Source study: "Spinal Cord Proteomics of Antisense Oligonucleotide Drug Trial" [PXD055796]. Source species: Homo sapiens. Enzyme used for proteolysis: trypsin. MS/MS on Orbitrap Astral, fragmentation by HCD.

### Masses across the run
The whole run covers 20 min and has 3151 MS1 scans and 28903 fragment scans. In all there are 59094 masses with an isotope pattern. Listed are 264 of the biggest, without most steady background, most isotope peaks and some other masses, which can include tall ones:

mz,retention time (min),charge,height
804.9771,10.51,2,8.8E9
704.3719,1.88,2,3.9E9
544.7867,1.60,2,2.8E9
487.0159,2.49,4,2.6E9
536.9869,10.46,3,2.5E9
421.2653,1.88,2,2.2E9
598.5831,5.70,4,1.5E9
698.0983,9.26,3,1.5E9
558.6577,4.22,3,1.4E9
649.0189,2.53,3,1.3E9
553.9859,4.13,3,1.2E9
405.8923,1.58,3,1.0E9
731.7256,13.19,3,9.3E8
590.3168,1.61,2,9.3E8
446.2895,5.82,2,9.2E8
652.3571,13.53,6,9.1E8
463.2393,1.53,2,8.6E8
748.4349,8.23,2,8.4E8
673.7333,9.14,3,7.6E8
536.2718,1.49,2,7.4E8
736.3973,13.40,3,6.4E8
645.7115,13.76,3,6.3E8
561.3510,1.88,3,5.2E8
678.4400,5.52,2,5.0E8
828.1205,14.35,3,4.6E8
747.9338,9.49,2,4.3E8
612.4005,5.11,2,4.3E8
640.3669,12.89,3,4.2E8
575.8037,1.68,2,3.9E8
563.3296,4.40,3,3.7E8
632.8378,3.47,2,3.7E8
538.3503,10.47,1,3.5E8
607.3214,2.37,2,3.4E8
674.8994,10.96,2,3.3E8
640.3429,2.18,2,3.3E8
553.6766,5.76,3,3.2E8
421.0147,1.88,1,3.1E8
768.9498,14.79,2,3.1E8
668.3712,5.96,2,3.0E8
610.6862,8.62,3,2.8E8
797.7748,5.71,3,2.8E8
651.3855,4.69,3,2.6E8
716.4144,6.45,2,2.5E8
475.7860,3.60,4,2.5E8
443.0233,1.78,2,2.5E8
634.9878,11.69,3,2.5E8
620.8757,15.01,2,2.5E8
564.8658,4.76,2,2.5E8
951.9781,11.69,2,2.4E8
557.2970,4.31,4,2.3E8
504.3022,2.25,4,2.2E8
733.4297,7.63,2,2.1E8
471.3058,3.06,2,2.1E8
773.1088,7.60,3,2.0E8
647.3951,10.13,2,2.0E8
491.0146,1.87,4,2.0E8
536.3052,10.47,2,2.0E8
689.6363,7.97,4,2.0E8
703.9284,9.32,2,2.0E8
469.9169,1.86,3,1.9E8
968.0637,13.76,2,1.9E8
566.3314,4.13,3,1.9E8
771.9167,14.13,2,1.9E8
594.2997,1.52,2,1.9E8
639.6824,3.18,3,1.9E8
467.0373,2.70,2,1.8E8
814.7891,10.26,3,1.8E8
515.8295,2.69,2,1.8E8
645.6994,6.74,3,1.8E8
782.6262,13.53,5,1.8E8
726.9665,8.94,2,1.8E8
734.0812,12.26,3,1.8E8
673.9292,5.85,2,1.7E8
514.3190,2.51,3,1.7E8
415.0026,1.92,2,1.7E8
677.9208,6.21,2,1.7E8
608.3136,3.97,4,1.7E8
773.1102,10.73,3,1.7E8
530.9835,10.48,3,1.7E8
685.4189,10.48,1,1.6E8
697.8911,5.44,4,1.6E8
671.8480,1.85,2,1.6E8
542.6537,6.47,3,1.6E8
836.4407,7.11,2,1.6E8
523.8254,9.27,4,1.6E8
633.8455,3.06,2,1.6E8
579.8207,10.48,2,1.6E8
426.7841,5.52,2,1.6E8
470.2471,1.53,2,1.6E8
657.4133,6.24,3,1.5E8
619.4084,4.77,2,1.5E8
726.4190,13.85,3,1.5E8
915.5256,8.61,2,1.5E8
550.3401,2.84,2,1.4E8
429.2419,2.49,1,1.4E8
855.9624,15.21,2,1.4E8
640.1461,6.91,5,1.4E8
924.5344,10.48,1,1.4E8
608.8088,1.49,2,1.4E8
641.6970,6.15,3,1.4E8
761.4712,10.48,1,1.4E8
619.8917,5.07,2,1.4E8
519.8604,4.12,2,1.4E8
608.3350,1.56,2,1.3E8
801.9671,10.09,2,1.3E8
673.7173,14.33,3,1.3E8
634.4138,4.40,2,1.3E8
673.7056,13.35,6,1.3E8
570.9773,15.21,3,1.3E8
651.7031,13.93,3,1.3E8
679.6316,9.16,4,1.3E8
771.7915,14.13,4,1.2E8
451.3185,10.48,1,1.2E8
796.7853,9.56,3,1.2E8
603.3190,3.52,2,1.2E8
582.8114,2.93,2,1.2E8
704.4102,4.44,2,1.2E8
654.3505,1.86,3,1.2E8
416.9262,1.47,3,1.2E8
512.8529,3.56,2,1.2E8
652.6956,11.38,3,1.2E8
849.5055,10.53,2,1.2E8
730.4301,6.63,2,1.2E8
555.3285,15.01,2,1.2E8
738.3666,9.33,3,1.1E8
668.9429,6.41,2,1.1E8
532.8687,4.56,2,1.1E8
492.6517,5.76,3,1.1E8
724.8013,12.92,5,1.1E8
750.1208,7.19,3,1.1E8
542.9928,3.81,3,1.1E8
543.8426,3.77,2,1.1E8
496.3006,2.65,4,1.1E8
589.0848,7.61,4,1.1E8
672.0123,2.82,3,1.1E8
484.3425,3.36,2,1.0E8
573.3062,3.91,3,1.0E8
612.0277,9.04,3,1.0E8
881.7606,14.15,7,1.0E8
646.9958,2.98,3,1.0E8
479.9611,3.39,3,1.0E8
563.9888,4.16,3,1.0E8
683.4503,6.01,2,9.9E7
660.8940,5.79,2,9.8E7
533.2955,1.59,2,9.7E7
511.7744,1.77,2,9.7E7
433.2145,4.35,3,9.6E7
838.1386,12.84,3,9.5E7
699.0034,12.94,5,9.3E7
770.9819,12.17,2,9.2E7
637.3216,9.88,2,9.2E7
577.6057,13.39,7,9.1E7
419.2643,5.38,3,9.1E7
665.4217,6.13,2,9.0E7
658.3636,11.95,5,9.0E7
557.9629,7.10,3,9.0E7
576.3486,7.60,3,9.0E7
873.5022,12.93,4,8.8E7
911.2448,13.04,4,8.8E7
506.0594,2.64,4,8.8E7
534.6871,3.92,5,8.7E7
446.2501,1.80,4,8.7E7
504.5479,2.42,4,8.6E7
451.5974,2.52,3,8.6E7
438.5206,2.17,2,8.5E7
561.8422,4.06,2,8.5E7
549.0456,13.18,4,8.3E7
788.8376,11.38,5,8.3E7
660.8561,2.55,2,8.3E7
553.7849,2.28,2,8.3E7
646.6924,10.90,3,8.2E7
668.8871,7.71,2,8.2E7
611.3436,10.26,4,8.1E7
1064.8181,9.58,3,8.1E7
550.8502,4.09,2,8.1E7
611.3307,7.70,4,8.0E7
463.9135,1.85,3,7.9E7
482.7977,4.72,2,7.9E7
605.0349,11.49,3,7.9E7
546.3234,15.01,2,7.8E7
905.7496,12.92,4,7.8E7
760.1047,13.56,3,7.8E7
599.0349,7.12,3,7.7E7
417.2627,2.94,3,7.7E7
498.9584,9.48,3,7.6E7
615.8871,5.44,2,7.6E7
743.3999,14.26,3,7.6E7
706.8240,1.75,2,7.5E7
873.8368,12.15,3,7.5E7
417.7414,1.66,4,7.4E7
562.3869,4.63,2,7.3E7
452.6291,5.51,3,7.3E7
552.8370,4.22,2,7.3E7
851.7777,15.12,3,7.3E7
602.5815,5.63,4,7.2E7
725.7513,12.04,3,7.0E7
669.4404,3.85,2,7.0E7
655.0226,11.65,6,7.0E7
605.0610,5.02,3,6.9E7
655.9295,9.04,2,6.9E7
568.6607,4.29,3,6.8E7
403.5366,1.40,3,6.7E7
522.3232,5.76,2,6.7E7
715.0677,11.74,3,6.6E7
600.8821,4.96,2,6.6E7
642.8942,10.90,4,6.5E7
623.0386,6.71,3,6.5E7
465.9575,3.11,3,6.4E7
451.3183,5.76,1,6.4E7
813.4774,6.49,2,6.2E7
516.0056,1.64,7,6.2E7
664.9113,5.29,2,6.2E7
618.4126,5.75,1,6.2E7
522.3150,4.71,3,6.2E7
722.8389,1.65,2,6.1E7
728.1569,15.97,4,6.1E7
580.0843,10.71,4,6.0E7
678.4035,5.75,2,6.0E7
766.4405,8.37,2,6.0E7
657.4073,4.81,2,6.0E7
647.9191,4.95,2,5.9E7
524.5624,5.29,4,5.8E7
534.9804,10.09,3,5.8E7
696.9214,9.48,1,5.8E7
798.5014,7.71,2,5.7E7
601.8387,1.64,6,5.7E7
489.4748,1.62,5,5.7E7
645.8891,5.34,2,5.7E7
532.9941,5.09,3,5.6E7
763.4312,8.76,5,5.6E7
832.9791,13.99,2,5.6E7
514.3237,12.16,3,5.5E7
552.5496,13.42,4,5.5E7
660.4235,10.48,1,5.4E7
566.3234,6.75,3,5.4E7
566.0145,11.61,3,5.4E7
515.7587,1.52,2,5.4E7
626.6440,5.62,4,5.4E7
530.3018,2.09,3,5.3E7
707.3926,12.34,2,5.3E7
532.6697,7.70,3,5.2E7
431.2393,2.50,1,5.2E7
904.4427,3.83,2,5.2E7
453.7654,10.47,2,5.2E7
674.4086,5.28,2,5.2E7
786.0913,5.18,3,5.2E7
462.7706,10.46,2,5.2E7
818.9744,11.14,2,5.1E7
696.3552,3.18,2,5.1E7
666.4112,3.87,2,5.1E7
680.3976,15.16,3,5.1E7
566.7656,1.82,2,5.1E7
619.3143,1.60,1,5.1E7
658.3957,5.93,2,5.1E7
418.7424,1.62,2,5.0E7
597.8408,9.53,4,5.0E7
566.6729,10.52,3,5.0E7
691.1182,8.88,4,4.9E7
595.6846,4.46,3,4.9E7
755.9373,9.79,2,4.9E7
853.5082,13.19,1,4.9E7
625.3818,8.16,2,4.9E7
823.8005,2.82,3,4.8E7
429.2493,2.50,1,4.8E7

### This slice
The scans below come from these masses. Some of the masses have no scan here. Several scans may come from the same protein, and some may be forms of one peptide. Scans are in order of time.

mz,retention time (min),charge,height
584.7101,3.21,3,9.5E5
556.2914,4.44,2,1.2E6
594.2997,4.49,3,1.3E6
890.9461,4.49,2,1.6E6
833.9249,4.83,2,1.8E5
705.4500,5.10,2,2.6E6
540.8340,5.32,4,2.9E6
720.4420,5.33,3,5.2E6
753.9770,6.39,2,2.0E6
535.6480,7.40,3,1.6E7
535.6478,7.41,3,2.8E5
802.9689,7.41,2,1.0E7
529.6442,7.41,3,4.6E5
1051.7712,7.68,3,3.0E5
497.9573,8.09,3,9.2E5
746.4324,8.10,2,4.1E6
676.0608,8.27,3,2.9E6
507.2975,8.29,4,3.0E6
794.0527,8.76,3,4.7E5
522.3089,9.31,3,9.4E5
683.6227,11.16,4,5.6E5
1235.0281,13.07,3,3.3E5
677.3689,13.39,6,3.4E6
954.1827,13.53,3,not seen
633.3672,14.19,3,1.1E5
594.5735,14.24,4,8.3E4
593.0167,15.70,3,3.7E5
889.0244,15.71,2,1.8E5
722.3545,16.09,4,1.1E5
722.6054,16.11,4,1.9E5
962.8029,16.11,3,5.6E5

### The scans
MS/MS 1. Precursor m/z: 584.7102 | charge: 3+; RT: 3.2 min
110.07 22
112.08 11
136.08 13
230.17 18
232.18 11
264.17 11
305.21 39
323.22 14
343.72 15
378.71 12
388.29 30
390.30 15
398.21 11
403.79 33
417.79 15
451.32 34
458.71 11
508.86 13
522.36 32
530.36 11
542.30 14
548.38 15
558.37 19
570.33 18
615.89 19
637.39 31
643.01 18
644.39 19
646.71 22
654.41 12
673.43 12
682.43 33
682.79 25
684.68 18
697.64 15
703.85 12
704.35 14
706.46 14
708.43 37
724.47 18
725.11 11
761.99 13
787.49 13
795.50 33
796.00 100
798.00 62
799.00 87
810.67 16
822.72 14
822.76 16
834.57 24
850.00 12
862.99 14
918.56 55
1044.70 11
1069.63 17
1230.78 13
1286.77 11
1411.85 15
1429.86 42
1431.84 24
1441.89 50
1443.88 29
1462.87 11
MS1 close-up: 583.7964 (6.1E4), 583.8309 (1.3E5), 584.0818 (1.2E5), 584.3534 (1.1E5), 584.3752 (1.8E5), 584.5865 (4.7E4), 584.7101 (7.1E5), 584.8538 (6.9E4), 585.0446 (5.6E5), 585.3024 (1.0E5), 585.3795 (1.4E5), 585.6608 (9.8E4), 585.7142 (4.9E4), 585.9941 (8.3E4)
Candidate: (tmtpro)-PK(tmtpro)PIADAK(tmtpro)
Reliability: firm
Also possible: nothing close
Peak annotations:
451.32 → y1
522.36 → y2
637.39 → y3
708.43 → y4
918.56 → y6
834.57 → b2
417.79 → b2(2+)
1044.70 → b4
558.37 → b5(2+)
1230.78 → b6
615.89 → b6(2+)
305.21 → intact tag

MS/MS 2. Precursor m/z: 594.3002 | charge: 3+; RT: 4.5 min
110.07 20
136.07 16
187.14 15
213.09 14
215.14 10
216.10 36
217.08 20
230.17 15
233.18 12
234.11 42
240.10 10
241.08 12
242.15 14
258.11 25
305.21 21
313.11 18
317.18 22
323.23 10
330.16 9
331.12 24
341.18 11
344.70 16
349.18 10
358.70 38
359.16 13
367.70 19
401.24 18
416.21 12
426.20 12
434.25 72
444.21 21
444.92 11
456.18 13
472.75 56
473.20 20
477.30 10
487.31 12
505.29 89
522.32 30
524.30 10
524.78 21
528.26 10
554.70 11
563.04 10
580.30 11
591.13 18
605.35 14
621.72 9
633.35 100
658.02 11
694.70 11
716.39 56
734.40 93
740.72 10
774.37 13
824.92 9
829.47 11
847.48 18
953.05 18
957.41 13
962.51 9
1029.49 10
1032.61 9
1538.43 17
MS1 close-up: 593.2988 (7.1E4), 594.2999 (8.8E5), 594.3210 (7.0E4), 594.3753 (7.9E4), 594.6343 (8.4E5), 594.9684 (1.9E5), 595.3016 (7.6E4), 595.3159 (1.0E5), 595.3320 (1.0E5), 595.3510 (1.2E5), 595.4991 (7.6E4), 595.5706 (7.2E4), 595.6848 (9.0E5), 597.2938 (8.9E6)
Candidate: (tmtpro)-EAQTLDSQIQETN
Reliability: firm
Also possible: nothing close
Peak annotations:
234.11 → y2
434.25 → b1
505.29 → b2
633.35 → b3
734.40 → b4
847.48 → b5
962.51 → b6
216.10 → y2-H2O
217.08 → y2-NH3
473.20 → y4-H2O
1029.49 → y9-H2O
716.39 → b4-H2O
829.47 → b5-H2O
477.30 → a2
605.35 → a3
240.10 → internal QE-H2O
242.15 → internal QI
258.11 → internal QE
313.11 → internal DSQ-H2O
330.16 → internal TLD
331.12 → internal DSQ
359.16 → internal QET
444.21 → internal LDSQ
305.21 → intact tag

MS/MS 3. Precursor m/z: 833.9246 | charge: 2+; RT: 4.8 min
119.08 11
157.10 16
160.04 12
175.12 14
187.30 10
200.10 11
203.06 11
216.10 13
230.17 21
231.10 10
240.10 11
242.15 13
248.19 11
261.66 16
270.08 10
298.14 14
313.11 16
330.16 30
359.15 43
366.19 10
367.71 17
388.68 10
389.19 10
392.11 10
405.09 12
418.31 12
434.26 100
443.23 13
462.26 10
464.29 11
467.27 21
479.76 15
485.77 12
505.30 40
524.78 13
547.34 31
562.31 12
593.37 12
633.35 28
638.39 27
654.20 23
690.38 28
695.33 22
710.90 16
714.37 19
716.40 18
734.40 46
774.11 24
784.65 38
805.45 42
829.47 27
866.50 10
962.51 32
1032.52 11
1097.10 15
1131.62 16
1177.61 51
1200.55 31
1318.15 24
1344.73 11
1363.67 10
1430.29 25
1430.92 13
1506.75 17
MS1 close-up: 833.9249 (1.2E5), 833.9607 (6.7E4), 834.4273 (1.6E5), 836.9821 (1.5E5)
Relative to scan 2, the neutral mass is about 114.04 Da lighter. Recurring here: scan 2's b1, b2, b3, b4 and b6.
Candidate: (tmtpro)-EAQTLDSQIQET
Reliability: firm
Also possible: nothing close
Peak annotations:
434.26 → b1
505.30 → b2
633.35 → b3
734.40 → b4
962.51 → b6
1177.61 → b8
231.10 → y2-H2O
359.15 → y3-H2O
716.40 → b4-H2O
829.47 → b5-H2O
1032.52 → b7-NH3
330.16 → internal TLD

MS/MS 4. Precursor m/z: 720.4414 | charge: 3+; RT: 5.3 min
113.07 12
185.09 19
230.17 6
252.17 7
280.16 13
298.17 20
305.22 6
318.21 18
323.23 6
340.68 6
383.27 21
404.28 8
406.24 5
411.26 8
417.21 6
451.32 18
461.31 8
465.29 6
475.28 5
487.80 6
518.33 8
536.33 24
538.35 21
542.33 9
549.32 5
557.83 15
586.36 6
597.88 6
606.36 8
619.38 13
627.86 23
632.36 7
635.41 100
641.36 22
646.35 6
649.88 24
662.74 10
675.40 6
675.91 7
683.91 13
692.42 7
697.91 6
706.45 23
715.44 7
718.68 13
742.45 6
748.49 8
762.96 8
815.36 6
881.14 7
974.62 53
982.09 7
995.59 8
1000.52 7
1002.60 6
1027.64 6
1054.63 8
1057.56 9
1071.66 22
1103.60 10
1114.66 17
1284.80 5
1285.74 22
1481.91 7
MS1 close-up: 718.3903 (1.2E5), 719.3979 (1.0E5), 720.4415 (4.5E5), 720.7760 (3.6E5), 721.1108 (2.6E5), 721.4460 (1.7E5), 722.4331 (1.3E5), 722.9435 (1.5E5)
Candidate: (tmtpro)-RPAVASAR(cit)PSILPSK(tmtpro)
Reliability: fair
Also possible: nothing close
Peak annotations:
451.32 → y1
538.35 → y2
635.41 → y3
318.21 → y3(2+)
748.49 → y4
461.31 → b1
1114.66 → b8
557.83 → b8(2+)
606.36 → b9(2+)
649.88 → b10(2+)
762.96 → b12(2+)
1027.64 → y7-H2O
549.32 → b8-NH3(2+)
641.36 → b10-NH3(2+)
697.91 → b11-NH3(2+)
280.16 → internal PSI-H2O
298.17 → internal PSI
411.26 → internal PSIL

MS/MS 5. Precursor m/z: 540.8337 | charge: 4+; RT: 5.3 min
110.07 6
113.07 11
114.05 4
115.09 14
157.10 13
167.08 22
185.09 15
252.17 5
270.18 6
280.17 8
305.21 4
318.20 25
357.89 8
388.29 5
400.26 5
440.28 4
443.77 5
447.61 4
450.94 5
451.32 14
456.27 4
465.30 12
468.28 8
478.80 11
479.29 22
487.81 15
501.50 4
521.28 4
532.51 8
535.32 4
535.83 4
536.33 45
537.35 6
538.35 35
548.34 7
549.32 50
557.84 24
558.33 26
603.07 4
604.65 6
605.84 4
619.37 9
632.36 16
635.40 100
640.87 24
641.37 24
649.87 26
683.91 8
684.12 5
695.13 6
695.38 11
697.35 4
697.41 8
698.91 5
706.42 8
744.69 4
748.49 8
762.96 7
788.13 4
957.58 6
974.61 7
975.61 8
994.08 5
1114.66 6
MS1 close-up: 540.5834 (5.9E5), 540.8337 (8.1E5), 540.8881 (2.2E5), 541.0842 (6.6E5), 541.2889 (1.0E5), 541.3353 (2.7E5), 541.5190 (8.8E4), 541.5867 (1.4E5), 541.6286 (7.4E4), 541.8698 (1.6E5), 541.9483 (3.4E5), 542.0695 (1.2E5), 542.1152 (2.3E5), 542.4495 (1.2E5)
Candidate: (tmtpro)-RPAVASARPSILPSK(tmtpro) as its M+2 isotope
Reliability: good
Also possible: nothing close
Peak annotations:
451.32 → y1
538.35 → y2
635.40 → y3
318.20 → y3(2+)
748.49 → y4
400.26 → b5(2+)
443.77 → b6(2+)
957.58 → b7
479.29 → b7(2+)
548.34 → b8-H2O(2+)
640.87 → b10-NH3(2+)
697.41 → b11-NH3(2+)
535.83 → precursor-H2O(4+)
305.21 → intact tag

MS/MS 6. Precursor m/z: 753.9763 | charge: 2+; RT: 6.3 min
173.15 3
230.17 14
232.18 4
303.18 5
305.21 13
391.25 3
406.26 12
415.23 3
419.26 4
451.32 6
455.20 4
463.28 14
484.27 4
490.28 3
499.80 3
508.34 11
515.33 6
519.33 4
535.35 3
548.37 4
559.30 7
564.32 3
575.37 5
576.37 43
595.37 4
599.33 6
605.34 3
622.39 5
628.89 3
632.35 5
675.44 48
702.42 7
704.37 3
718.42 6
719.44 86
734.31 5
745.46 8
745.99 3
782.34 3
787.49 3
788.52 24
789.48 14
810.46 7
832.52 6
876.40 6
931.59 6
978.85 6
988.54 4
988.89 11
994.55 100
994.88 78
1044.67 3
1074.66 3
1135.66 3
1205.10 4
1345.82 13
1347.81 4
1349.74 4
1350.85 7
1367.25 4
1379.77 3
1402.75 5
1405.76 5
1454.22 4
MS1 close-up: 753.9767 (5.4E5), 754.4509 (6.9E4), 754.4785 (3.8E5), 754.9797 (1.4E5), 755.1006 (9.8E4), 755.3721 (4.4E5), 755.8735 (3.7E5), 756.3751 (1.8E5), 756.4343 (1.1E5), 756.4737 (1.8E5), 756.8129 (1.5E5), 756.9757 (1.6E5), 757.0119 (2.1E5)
Candidate: (tmtpro)-TGIVLPNGK(tmtpro)
Reliability: firm
Also possible: nothing close
Peak annotations:
451.32 → y1
508.34 → y2
622.39 → y3
719.44 → y4
832.52 → y5
931.59 → y6
1044.67 → y7
406.26 → b1
463.28 → b2
576.37 → b3
675.44 → b4
788.52 → b5
702.42 → y4-NH3
548.37 → a3
745.46 → precursor-NH3(2+)
305.21 → intact tag

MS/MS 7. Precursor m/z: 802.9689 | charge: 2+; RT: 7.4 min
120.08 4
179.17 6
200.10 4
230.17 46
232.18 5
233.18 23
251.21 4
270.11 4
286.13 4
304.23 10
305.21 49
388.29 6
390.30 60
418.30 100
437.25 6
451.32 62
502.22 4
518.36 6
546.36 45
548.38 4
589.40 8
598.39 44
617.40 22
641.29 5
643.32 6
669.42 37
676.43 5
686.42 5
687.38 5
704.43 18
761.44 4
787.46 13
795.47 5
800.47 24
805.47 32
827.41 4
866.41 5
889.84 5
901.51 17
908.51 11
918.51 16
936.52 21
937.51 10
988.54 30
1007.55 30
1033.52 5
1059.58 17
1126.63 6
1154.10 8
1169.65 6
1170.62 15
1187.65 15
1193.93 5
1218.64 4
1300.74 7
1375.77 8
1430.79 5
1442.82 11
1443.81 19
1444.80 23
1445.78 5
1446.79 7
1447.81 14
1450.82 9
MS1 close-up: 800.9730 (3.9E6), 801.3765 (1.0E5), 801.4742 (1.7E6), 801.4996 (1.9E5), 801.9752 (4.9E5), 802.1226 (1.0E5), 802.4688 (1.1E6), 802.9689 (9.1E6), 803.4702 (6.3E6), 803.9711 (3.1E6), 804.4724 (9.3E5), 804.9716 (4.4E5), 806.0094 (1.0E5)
Candidate: (tmtpro)-IQASTMAFK(tmtpro)
Reliability: firm
Also possible: nothing close
Peak annotations:
451.32 → y1
598.39 → y2
669.42 → y3
800.47 → y4
901.51 → y5
988.54 → y6
1059.58 → y7
1187.65 → y8
418.30 → b1
546.36 → b2
617.40 → b3
704.43 → b4
805.47 → b5
936.52 → b6
1007.55 → b7
1170.62 → y8-NH3
686.42 → b4-H2O
787.46 → b5-H2O
918.51 → b6-H2O
390.30 → a1
518.36 → a2
589.40 → a3
676.43 → a4
200.10 → internal QA
120.08 → immonium F
305.21 → intact tag

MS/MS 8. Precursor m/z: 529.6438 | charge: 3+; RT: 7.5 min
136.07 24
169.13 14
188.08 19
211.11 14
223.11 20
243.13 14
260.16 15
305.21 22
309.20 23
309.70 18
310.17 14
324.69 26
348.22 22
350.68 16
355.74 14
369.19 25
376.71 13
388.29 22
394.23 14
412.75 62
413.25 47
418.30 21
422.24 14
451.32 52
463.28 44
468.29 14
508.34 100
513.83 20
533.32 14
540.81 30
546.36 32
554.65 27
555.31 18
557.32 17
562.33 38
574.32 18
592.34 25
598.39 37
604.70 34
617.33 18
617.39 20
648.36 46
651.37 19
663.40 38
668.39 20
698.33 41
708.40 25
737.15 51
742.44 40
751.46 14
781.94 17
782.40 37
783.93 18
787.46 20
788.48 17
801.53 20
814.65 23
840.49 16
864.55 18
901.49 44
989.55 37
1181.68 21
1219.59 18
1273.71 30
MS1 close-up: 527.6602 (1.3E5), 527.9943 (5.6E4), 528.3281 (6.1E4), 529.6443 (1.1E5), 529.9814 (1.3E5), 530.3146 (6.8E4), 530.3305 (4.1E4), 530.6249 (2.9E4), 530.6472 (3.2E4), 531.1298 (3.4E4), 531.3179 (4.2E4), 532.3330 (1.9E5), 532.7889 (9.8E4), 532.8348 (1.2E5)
Candidate: (tmtpro)-IQAST(-h2o)MAFK(tmtpro)
Reliability: tentative
Also possible: (tmtpro)-IQAS(-h2o)TMAFK(tmtpro), speculative
Positional isomers that this scan does not fully resolve.
Peak annotations under the best match:
451.32 → y1
598.39 → y2
418.30 → b1
546.36 → b2
617.39 → b3
787.46 → b5
305.21 → intact tag

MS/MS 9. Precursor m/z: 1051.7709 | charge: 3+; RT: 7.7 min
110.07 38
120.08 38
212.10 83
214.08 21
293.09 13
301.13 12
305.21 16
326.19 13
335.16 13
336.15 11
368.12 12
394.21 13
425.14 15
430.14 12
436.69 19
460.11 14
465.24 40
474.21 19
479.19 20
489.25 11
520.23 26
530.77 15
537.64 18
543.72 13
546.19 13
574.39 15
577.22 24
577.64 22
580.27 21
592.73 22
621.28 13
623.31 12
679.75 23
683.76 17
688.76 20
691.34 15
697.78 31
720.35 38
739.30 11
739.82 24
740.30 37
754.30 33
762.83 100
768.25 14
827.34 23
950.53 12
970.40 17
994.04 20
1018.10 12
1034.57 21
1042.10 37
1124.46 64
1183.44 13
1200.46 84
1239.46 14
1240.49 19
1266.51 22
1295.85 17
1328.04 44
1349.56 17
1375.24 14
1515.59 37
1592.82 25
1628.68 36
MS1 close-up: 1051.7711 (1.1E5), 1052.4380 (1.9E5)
Candidate: (tmtpro)-C(cam)DC(cam)SGNSDPNLIFEDC(cam)DEVTGQC(cam)R as its M+1 isotope
Reliability: firm
Also possible: nothing close
Peak annotations:
335.16 → y2
520.23 → y4
621.28 → y5
720.35 → y6
1124.46 → y9
1239.46 → y10
1515.59 → y12
1628.68 → y13
465.24 → b1
580.27 → b2
740.30 → b3
827.34 → b4
1200.46 → b8
1183.44 → b8-NH3
120.08 → immonium F
305.21 → intact tag

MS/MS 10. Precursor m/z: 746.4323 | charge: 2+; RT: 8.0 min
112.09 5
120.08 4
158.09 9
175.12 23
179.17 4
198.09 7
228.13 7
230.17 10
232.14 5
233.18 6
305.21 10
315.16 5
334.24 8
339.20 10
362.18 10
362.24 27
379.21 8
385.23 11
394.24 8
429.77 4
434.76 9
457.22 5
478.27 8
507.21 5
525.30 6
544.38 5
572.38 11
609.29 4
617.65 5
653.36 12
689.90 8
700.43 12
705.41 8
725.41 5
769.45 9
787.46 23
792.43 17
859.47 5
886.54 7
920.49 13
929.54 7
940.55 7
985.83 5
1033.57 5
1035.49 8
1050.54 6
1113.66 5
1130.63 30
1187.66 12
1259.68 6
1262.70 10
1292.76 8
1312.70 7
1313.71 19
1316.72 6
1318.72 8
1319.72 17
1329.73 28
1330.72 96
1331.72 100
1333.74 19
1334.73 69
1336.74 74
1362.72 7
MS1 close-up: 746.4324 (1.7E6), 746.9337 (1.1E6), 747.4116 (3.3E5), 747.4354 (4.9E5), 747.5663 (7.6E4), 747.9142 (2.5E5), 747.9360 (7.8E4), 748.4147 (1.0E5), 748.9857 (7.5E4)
Candidate: (tmtpro)-GPLQSVQVFGR
Reliability: firm
Also possible: nothing close
Peak annotations:
175.12 → y1
232.14 → y2
379.21 → y3
478.27 → y4
705.41 → y6
792.43 → y7
920.49 → y8
1033.57 → y9
1130.63 → y10
362.24 → b1
572.38 → b3
700.43 → b4
787.46 → b5
886.54 → b6
1113.66 → b8
158.09 → y1-NH3
362.18 → y3-NH3
769.45 → b5-H2O
334.24 → a1
544.38 → a3
315.16 → internal QSV
339.20 → internal PLQ
525.30 → internal PLQSV
653.36 → internal PLQSVQ
112.09 → immonium R-NH3
120.08 → immonium F
305.21 → intact tag

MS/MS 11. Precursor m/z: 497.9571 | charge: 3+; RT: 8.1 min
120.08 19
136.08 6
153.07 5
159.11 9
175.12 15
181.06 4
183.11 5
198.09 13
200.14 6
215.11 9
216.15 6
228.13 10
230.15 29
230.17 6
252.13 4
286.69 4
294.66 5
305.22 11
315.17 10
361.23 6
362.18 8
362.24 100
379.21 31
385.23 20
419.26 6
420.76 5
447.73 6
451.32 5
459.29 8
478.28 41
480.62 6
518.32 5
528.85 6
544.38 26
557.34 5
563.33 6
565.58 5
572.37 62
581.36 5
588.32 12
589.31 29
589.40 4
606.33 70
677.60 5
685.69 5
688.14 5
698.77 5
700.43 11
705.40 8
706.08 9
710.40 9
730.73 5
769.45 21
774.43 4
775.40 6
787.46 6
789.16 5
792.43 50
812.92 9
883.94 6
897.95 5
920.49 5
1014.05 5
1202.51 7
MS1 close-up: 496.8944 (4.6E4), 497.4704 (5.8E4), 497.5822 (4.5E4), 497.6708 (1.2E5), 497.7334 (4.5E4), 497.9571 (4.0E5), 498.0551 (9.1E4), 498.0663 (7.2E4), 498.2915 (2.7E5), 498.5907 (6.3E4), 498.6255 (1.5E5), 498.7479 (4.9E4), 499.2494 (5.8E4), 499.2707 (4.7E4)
The same neutral mass as scan 10, at another charge and at about the same time. Shared peaks include that scan's b4, b5, y1, y3, y4, y6, y7 and y8.
Candidate: (tmtpro)-GPLQSVQVFGR
Reliability: firm
Also possible: nothing close
Peak annotations:
175.12 → y1
379.21 → y3
478.28 → y4
606.33 → y5
705.40 → y6
792.43 → y7
920.49 → y8
362.24 → b1
459.29 → b2
572.37 → b3
700.43 → b4
787.46 → b5
215.11 → y2-NH3
362.18 → y3-NH3
589.31 → y5-NH3
774.43 → y7-H2O
775.40 → y7-NH3
769.45 → b5-H2O
544.38 → a3
200.14 → internal VQ-CO
228.13 → internal VQ
315.17 → internal QSV
120.08 → immonium F
305.22 → intact tag

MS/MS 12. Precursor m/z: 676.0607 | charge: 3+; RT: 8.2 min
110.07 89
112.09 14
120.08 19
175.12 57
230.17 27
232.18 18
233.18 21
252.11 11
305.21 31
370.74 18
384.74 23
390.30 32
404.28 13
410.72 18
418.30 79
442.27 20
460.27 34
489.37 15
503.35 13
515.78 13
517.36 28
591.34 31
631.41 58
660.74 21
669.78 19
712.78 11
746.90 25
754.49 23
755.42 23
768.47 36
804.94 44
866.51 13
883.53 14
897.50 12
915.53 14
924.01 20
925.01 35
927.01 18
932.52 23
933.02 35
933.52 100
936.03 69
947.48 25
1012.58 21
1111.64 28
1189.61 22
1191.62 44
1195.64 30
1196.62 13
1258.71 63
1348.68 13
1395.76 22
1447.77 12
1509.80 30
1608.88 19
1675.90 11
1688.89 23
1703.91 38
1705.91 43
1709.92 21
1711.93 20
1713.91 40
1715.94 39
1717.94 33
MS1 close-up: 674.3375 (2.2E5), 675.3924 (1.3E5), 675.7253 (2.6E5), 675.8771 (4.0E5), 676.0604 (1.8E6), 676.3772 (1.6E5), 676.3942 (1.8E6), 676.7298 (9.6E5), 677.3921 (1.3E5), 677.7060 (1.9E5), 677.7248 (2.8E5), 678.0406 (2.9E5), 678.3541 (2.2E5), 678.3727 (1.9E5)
Candidate: (tmtpro)-LVNHFVEEFK(tmtpro)R
Reliability: firm
Also possible: nothing close
Peak annotations:
175.12 → y1
754.49 → y3
883.53 → y4
442.27 → y4(2+)
1012.58 → y5
1111.64 → y6
1258.71 → y7
1395.76 → y8
1509.80 → y9
755.42 → y9(2+)
1608.88 → y10
804.94 → y10(2+)
418.30 → b1
517.36 → b2
631.41 → b3
768.47 → b4
384.74 → b4(2+)
915.53 → b5
866.51 → y4-NH3
746.90 → y9-NH3(2+)
390.30 → a1
489.37 → a2
252.11 → internal NH
110.07 → immonium H
112.09 → immonium R-NH3
120.08 → immonium F
305.21 → intact tag

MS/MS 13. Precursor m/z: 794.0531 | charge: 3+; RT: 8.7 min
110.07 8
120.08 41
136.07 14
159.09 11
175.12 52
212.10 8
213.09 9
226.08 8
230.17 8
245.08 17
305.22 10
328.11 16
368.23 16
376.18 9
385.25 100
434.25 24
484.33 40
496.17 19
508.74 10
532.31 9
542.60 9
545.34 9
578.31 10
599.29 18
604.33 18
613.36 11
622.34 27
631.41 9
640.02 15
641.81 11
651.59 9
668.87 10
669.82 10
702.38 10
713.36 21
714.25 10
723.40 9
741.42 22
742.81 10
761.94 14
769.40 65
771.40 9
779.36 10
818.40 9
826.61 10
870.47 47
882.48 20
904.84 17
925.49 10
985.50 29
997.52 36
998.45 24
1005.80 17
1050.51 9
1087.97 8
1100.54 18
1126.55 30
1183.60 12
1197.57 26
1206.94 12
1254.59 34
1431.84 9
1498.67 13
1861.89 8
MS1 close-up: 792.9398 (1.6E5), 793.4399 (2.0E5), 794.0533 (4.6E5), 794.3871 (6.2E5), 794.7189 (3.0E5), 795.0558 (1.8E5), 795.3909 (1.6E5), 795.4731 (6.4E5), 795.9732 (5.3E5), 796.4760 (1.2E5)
Candidate: (tmtpro)-ESTFLDEGPDDEQEVPLR
Reliability: firm
Also possible: nothing close
Peak annotations:
175.12 → y1
385.25 → y3
484.33 → y4
613.36 → y5
741.42 → y6
870.47 → y7
985.50 → y8
1100.54 → y9
1197.57 → y10
599.29 → y10(2+)
1254.59 → y11
1498.67 → y13
434.25 → b1
622.34 → b3
769.40 → b4
882.48 → b5
997.52 → b6
1126.55 → b7
1183.60 → b8
368.23 → y3-NH3
604.33 → b3-H2O
213.09 → internal PD
245.08 → internal DE
328.11 → internal PDD
376.18 → internal FLD
120.08 → immonium F
305.22 → intact tag

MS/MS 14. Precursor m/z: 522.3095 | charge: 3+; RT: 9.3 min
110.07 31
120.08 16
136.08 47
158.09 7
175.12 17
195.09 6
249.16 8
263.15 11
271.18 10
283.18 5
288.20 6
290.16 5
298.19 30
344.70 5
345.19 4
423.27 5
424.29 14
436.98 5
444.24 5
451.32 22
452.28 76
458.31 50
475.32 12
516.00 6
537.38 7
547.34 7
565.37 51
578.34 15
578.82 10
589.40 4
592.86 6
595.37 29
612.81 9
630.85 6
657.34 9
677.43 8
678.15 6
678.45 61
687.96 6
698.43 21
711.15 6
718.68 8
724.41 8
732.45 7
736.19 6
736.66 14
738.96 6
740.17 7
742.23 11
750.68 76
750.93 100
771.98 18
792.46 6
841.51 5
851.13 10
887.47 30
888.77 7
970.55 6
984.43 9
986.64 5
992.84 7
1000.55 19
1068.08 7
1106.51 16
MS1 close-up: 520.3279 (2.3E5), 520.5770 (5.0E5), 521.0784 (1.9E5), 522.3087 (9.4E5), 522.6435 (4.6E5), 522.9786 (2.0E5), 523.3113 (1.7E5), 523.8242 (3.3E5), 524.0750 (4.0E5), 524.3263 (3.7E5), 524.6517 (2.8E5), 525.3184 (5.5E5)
Candidate: (tmtpro)-FIIGFPNLSPR
Reliability: tentative
Also possible: nothing close
Peak annotations:
175.12 → y1
887.47 → y8
444.24 → y8(2+)
1000.55 → y9
452.28 → b1
565.37 → b2
678.45 → b3
158.09 → y1-NH3
424.29 → a1
537.38 → a2
120.08 → immonium F

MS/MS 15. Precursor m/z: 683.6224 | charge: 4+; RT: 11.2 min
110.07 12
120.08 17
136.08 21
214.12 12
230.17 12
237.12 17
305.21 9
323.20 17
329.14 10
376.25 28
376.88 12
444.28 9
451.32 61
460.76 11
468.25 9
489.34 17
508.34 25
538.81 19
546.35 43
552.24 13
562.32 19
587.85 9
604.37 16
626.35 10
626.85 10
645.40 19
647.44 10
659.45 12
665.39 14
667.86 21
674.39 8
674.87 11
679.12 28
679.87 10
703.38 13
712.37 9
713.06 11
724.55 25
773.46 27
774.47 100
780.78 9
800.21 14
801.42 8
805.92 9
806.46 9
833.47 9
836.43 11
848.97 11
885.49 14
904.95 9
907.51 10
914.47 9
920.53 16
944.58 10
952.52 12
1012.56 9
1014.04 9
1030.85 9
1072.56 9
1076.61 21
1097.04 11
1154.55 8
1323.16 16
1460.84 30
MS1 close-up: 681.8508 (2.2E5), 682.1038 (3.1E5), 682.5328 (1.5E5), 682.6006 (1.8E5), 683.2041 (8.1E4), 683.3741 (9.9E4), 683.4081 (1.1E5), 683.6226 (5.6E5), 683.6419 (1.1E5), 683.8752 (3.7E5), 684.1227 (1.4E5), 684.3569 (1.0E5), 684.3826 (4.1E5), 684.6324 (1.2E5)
Candidate: (tmtpro)-AIGIDLGTTYSC(cam)VGVFQHGK(tmtpro)
Reliability: firm
Also possible: nothing close
Peak annotations:
451.32 → y1
508.34 → y2
645.40 → y3
323.20 → y3(2+)
773.46 → y4
920.53 → y5
460.76 → y5(2+)
1076.61 → y7
538.81 → y7(2+)
376.25 → b1
489.34 → b2
546.35 → b3
659.45 → b4
774.47 → b5
944.58 → b7
703.38 → y10-NH3(2+)
914.47 → y14-NH3(2+)
679.12 → precursor-H2O(4+)
110.07 → immonium H
120.08 → immonium F
136.08 → immonium Y
305.21 → intact tag

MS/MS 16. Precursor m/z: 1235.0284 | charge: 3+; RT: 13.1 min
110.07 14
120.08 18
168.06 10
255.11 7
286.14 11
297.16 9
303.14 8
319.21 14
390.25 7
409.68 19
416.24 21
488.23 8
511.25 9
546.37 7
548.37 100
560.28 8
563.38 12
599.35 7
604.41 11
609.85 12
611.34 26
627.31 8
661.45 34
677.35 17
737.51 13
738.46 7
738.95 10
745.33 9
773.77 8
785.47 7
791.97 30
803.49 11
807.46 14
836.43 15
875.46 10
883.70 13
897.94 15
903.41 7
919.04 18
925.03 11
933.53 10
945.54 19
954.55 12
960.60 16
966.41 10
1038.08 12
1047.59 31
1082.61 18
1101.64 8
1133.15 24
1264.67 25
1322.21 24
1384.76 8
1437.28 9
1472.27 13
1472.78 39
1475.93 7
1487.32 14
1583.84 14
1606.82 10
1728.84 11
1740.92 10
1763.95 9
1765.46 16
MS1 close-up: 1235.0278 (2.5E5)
Candidate: (tmtpro)-IQFHNVK(tmtpro)PEYLDAYNSLTEAVLPK(tmtpro) as its M+1 isotope
Reliability: fair
Also possible: (tmtpro)-IQFHN(deam)VK(tmtpro)PEYLDAYNSLTEAVLPK(tmtpro), speculative
The 1 Da shift has two readings: isotope or deamidation.
Peak annotations under the best match:
548.37 → y2
661.45 → y3
960.60 → y6
1082.61 → b13(2+)
1264.67 → b16(2+)
1038.08 → b12-H2O(2+)
110.07 → immonium H
120.08 → immonium F

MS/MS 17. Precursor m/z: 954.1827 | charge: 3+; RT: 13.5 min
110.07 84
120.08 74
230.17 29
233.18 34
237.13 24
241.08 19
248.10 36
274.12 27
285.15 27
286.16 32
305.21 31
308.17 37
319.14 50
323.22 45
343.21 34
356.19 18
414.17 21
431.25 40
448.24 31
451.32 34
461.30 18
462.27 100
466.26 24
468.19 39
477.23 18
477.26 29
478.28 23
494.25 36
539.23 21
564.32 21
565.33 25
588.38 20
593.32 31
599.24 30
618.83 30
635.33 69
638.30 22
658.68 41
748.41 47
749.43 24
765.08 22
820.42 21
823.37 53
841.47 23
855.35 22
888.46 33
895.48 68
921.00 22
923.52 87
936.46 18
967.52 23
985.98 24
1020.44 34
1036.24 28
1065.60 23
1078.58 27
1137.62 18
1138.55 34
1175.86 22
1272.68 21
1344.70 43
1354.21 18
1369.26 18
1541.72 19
Candidate: (tmtpro)-GDSALFAVNGFNILVDGGSDRK(tmtpro)
Reliability: good
Also possible: nothing close
Peak annotations:
451.32 → y1
923.52 → y6
462.27 → y6(2+)
1137.62 → y8
841.47 → y13(2+)
477.26 → b2
635.33 → b4
748.41 → b5
895.48 → b6
1065.60 → b8
285.15 → internal AVN
319.14 → internal NGF
120.08 → immonium F
305.21 → intact tag

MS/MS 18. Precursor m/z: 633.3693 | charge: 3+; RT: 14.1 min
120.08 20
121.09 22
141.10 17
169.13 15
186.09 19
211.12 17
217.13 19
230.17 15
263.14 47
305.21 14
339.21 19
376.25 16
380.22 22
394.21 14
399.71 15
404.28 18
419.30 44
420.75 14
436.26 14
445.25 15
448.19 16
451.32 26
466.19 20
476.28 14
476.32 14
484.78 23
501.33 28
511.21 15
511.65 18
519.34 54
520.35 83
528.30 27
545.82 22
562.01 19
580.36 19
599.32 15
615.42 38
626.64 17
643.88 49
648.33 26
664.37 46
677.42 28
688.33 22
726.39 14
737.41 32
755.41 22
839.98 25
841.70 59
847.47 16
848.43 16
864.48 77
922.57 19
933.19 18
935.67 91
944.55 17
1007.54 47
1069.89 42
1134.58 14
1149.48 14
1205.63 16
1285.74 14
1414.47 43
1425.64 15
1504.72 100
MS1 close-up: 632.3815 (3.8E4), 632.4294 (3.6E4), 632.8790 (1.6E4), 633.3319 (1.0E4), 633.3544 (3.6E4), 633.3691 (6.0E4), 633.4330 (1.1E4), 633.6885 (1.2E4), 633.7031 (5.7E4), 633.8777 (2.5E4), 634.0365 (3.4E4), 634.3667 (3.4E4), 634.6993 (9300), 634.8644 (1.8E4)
Candidate: (tmtpro)-LMDISPFLPEK(tmtpro)
Reliability: good
Also possible: nothing close
Peak annotations:
451.32 → y1
580.36 → y2
677.42 → y3
339.21 → y3(2+)
664.37 → b3
864.48 → b5
120.08 → immonium F
305.21 → intact tag

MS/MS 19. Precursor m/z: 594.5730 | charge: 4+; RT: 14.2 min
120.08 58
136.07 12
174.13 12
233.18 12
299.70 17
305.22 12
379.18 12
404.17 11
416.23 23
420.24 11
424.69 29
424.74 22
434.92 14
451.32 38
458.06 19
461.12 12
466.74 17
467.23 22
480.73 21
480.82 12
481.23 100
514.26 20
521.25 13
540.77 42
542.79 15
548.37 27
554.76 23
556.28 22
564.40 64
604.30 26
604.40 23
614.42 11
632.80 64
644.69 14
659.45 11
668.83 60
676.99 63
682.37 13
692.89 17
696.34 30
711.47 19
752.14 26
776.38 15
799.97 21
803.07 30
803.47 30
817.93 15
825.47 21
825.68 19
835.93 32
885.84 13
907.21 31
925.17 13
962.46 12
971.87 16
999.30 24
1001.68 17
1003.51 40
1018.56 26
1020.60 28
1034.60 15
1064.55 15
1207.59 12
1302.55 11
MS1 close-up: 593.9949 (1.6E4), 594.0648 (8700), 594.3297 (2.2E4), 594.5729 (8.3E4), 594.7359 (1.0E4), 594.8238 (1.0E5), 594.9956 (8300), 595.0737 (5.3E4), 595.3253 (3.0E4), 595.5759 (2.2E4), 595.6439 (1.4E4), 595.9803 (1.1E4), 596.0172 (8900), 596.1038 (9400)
Candidate: (tmtpro)-DMHC(cam)IFVGAESLFLK(tmtpro)
Reliability: firm
Also possible: nothing close
Peak annotations:
451.32 → y1
564.40 → y2
711.47 → y3
420.24 → b1
424.69 → b4(2+)
481.23 → b5(2+)
554.76 → b6(2+)
1207.59 → b7
604.30 → b7(2+)
632.80 → b8(2+)
120.08 → immonium F
305.22 → intact tag

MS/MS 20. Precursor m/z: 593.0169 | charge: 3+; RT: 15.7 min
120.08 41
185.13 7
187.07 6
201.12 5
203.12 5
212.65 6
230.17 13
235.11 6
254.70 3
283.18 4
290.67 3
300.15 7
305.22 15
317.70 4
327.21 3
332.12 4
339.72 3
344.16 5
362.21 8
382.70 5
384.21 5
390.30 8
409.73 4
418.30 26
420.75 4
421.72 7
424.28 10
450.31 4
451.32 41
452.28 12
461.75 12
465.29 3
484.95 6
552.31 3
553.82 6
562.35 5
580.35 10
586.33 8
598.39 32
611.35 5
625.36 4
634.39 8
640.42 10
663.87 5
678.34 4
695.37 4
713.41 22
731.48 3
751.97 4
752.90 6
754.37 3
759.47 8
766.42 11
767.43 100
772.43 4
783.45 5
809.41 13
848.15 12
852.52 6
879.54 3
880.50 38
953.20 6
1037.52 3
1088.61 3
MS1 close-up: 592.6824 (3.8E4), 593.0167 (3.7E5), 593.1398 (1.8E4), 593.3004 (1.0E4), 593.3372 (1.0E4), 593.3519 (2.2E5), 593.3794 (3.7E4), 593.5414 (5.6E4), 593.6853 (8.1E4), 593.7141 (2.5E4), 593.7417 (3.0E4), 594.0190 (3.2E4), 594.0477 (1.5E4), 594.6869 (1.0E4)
Candidate: (tmtpro)-IFSDILADFK(tmtpro)
Reliability: firm
Also possible: nothing close
Peak annotations:
451.32 → y1
598.39 → y2
713.41 → y3
418.30 → b1
767.43 → b4
880.50 → b5
384.21 → y4-NH3(2+)
634.39 → b3-H2O
390.30 → a1
852.52 → a5
185.13 → internal LA
187.07 → internal AD
235.11 → internal FS
300.15 → internal LAD
120.08 → immonium F
305.22 → intact tag

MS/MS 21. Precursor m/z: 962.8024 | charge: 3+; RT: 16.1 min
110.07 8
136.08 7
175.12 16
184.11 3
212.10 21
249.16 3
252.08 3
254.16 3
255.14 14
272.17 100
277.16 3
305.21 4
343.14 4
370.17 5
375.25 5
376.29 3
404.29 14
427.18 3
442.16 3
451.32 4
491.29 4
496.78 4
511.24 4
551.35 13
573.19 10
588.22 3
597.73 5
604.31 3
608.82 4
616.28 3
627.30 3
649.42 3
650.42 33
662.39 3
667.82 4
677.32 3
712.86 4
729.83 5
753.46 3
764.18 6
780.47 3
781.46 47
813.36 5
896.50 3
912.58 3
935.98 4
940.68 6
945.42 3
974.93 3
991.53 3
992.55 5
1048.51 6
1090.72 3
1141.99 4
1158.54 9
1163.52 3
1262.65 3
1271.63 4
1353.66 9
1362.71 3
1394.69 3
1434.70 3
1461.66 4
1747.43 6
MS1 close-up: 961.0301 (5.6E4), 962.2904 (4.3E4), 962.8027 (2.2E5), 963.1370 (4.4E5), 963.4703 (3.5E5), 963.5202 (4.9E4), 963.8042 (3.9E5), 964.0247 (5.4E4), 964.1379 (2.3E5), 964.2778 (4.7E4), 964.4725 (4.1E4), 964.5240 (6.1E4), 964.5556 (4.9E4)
Candidate: (tmtpro)-VFVMPNMDDVYITIMHSAMDPR
Reliability: firm
Also possible: nothing close
Peak annotations:
175.12 → y1
272.17 → y2
813.36 → y7
1158.54 → y10
1271.63 → y11
1434.70 → y12
404.29 → b1
551.35 → b2
650.42 → b3
781.46 → b4
992.55 → b6
1353.66 → b9
254.16 → y2-H2O
255.14 → y2-NH3
370.17 → y3-NH3
627.30 → y11-H2O(2+)
376.29 → a1
753.46 → a4
184.11 → internal PN-CO
212.10 → internal PN
343.14 → internal MPN
427.18 → internal MHSA
491.29 → internal YITI
573.19 → internal PNMDD
110.07 → immonium H
136.08 → immonium Y
305.21 → intact tag

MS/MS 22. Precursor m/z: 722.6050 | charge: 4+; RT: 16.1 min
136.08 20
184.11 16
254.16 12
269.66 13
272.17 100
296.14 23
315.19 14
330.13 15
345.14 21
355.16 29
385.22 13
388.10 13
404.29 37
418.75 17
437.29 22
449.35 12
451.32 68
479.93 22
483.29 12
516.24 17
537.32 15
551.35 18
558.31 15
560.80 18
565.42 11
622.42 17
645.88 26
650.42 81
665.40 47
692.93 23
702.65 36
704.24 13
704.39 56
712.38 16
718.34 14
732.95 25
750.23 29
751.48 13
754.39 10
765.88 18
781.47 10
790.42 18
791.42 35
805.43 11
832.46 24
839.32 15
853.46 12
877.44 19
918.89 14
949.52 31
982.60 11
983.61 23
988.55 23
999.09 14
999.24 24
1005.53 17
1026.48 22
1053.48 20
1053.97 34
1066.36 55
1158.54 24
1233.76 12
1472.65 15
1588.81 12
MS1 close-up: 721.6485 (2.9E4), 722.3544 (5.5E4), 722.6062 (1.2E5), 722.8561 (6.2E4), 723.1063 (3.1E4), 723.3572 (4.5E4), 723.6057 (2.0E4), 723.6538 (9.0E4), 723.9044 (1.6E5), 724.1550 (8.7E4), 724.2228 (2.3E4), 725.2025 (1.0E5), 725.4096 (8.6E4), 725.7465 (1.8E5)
Candidate: (tmtpro)-VFVMPNMDDVYITIMHSAMDPR as its M+1 isotope
Reliability: tentative
Also possible: nothing close
Peak annotations:
272.17 → y2
1158.54 → y10
1053.48 → y18(2+)
702.65 → y18(3+)
404.29 → b1
551.35 → b2
650.42 → b3
781.47 → b4
254.16 → y2-H2O
622.42 → a3
330.13 → internal DDV
136.08 → immonium Y
1053.97 → y18(2+) 13C

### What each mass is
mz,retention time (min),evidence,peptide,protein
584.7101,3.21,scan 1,(tmtpro)-PK(tmtpro)PIADAK(tmtpro),MAP4
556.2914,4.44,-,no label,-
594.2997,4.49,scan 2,(tmtpro)-EAQTLDSQIQETN,a variant or close relative of MAP4
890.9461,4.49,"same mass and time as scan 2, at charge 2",(tmtpro)-EAQTLDSQIQETN,a variant or close relative of MAP4
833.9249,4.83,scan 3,(tmtpro)-EAQTLDSQIQET,MAP4
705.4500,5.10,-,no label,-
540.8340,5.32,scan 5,(tmtpro)-RPAVASARPSILPSK(tmtpro) as its M+2 isotope,MAP4
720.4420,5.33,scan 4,(tmtpro)-RPAVASAR(cit)PSILPSK(tmtpro) (uncertain),"MAP4, if the peptide is right"
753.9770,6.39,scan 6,(tmtpro)-TGIVLPNGK(tmtpro),MAP1A
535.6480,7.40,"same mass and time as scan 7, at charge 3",(tmtpro)-IQASTMAFK(tmtpro),TAGLN2
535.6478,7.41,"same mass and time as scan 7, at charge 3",(tmtpro)-IQASTMAFK(tmtpro),TAGLN2
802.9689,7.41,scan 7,(tmtpro)-IQASTMAFK(tmtpro),TAGLN2
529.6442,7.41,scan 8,(tmtpro)-IQAST(-h2o)MAFK(tmtpro) (only a guess),"TAGLN2, if the peptide is right"
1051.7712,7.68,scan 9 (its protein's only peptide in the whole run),(tmtpro)-C(cam)DC(cam)SGNSDPNLIFEDC(cam)DEVTGQC(cam)R as its M+1 isotope,LAMA4 (rests on one peptide)
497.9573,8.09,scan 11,(tmtpro)-GPLQSVQVFGR,RPS16
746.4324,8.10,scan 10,(tmtpro)-GPLQSVQVFGR,RPS16
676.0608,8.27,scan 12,(tmtpro)-LVNHFVEEFK(tmtpro)R,HSPA1A
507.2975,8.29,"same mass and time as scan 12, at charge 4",(tmtpro)-LVNHFVEEFK(tmtpro)R,HSPA1A
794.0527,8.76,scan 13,(tmtpro)-ESTFLDEGPDDEQEVPLR,MAP1A
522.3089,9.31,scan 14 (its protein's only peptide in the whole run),(tmtpro)-FIIGFPNLSPR (only a guess),"GLIPR1L2, if the peptide is right (rests on one peptide)"
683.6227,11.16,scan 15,(tmtpro)-AIGIDLGTTYSC(cam)VGVFQHGK(tmtpro),HSPA1A (or a close relative)
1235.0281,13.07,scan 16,(tmtpro)-IQFHNVK(tmtpro)PEYLDAYNSLTEAVLPK(tmtpro) as its M+1 isotope (uncertain),NIPSNAP1
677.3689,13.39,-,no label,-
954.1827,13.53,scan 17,(tmtpro)-GDSALFAVNGFNILVDGGSDRK(tmtpro),MAP1A
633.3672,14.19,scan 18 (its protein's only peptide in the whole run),(tmtpro)-LMDISPFLPEK(tmtpro),MTCL1 (rests on one peptide)
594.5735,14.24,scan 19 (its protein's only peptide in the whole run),(tmtpro)-DMHC(cam)IFVGAESLFLK(tmtpro),N4BP1 (rests on one peptide)
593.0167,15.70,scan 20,(tmtpro)-IFSDILADFK(tmtpro),ABAT
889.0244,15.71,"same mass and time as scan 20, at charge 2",(tmtpro)-IFSDILADFK(tmtpro),ABAT
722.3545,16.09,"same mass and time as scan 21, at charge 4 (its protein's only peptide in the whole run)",(tmtpro)-VFVMPNMDDVYITIMHSAMDPR,TEX2 (rests on one peptide)
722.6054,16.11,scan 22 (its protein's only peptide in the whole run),(tmtpro)-VFVMPNMDDVYITIMHSAMDPR as its M+1 isotope (only a guess),"TEX2, if the peptide is right (rests on one peptide)"
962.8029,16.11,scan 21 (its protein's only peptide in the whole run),(tmtpro)-VFVMPNMDDVYITIMHSAMDPR,TEX2 (rests on one peptide)

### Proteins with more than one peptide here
- Scans 1, 2, 3 and 5: 4 peptides of Microtubule-associated protein 4 (MAP4, P27816) or of its close relatives. Scan 4 may belong here too.
- Scans 6, 13 and 17: 3 peptides of Microtubule-associated protein 1A (MAP1A, P78559). These scans cover residues 48-69, 227-235 and 1726-1743 of its 2803 residues.
- Scans 12 and 15: 2 peptides of Heat shock 70 kDa protein 1A (HSPA1A, P0DMV8). These scans cover residues 6-25 and 237-247 of its 641 residues. 1 of the peptides could also come from a close relative.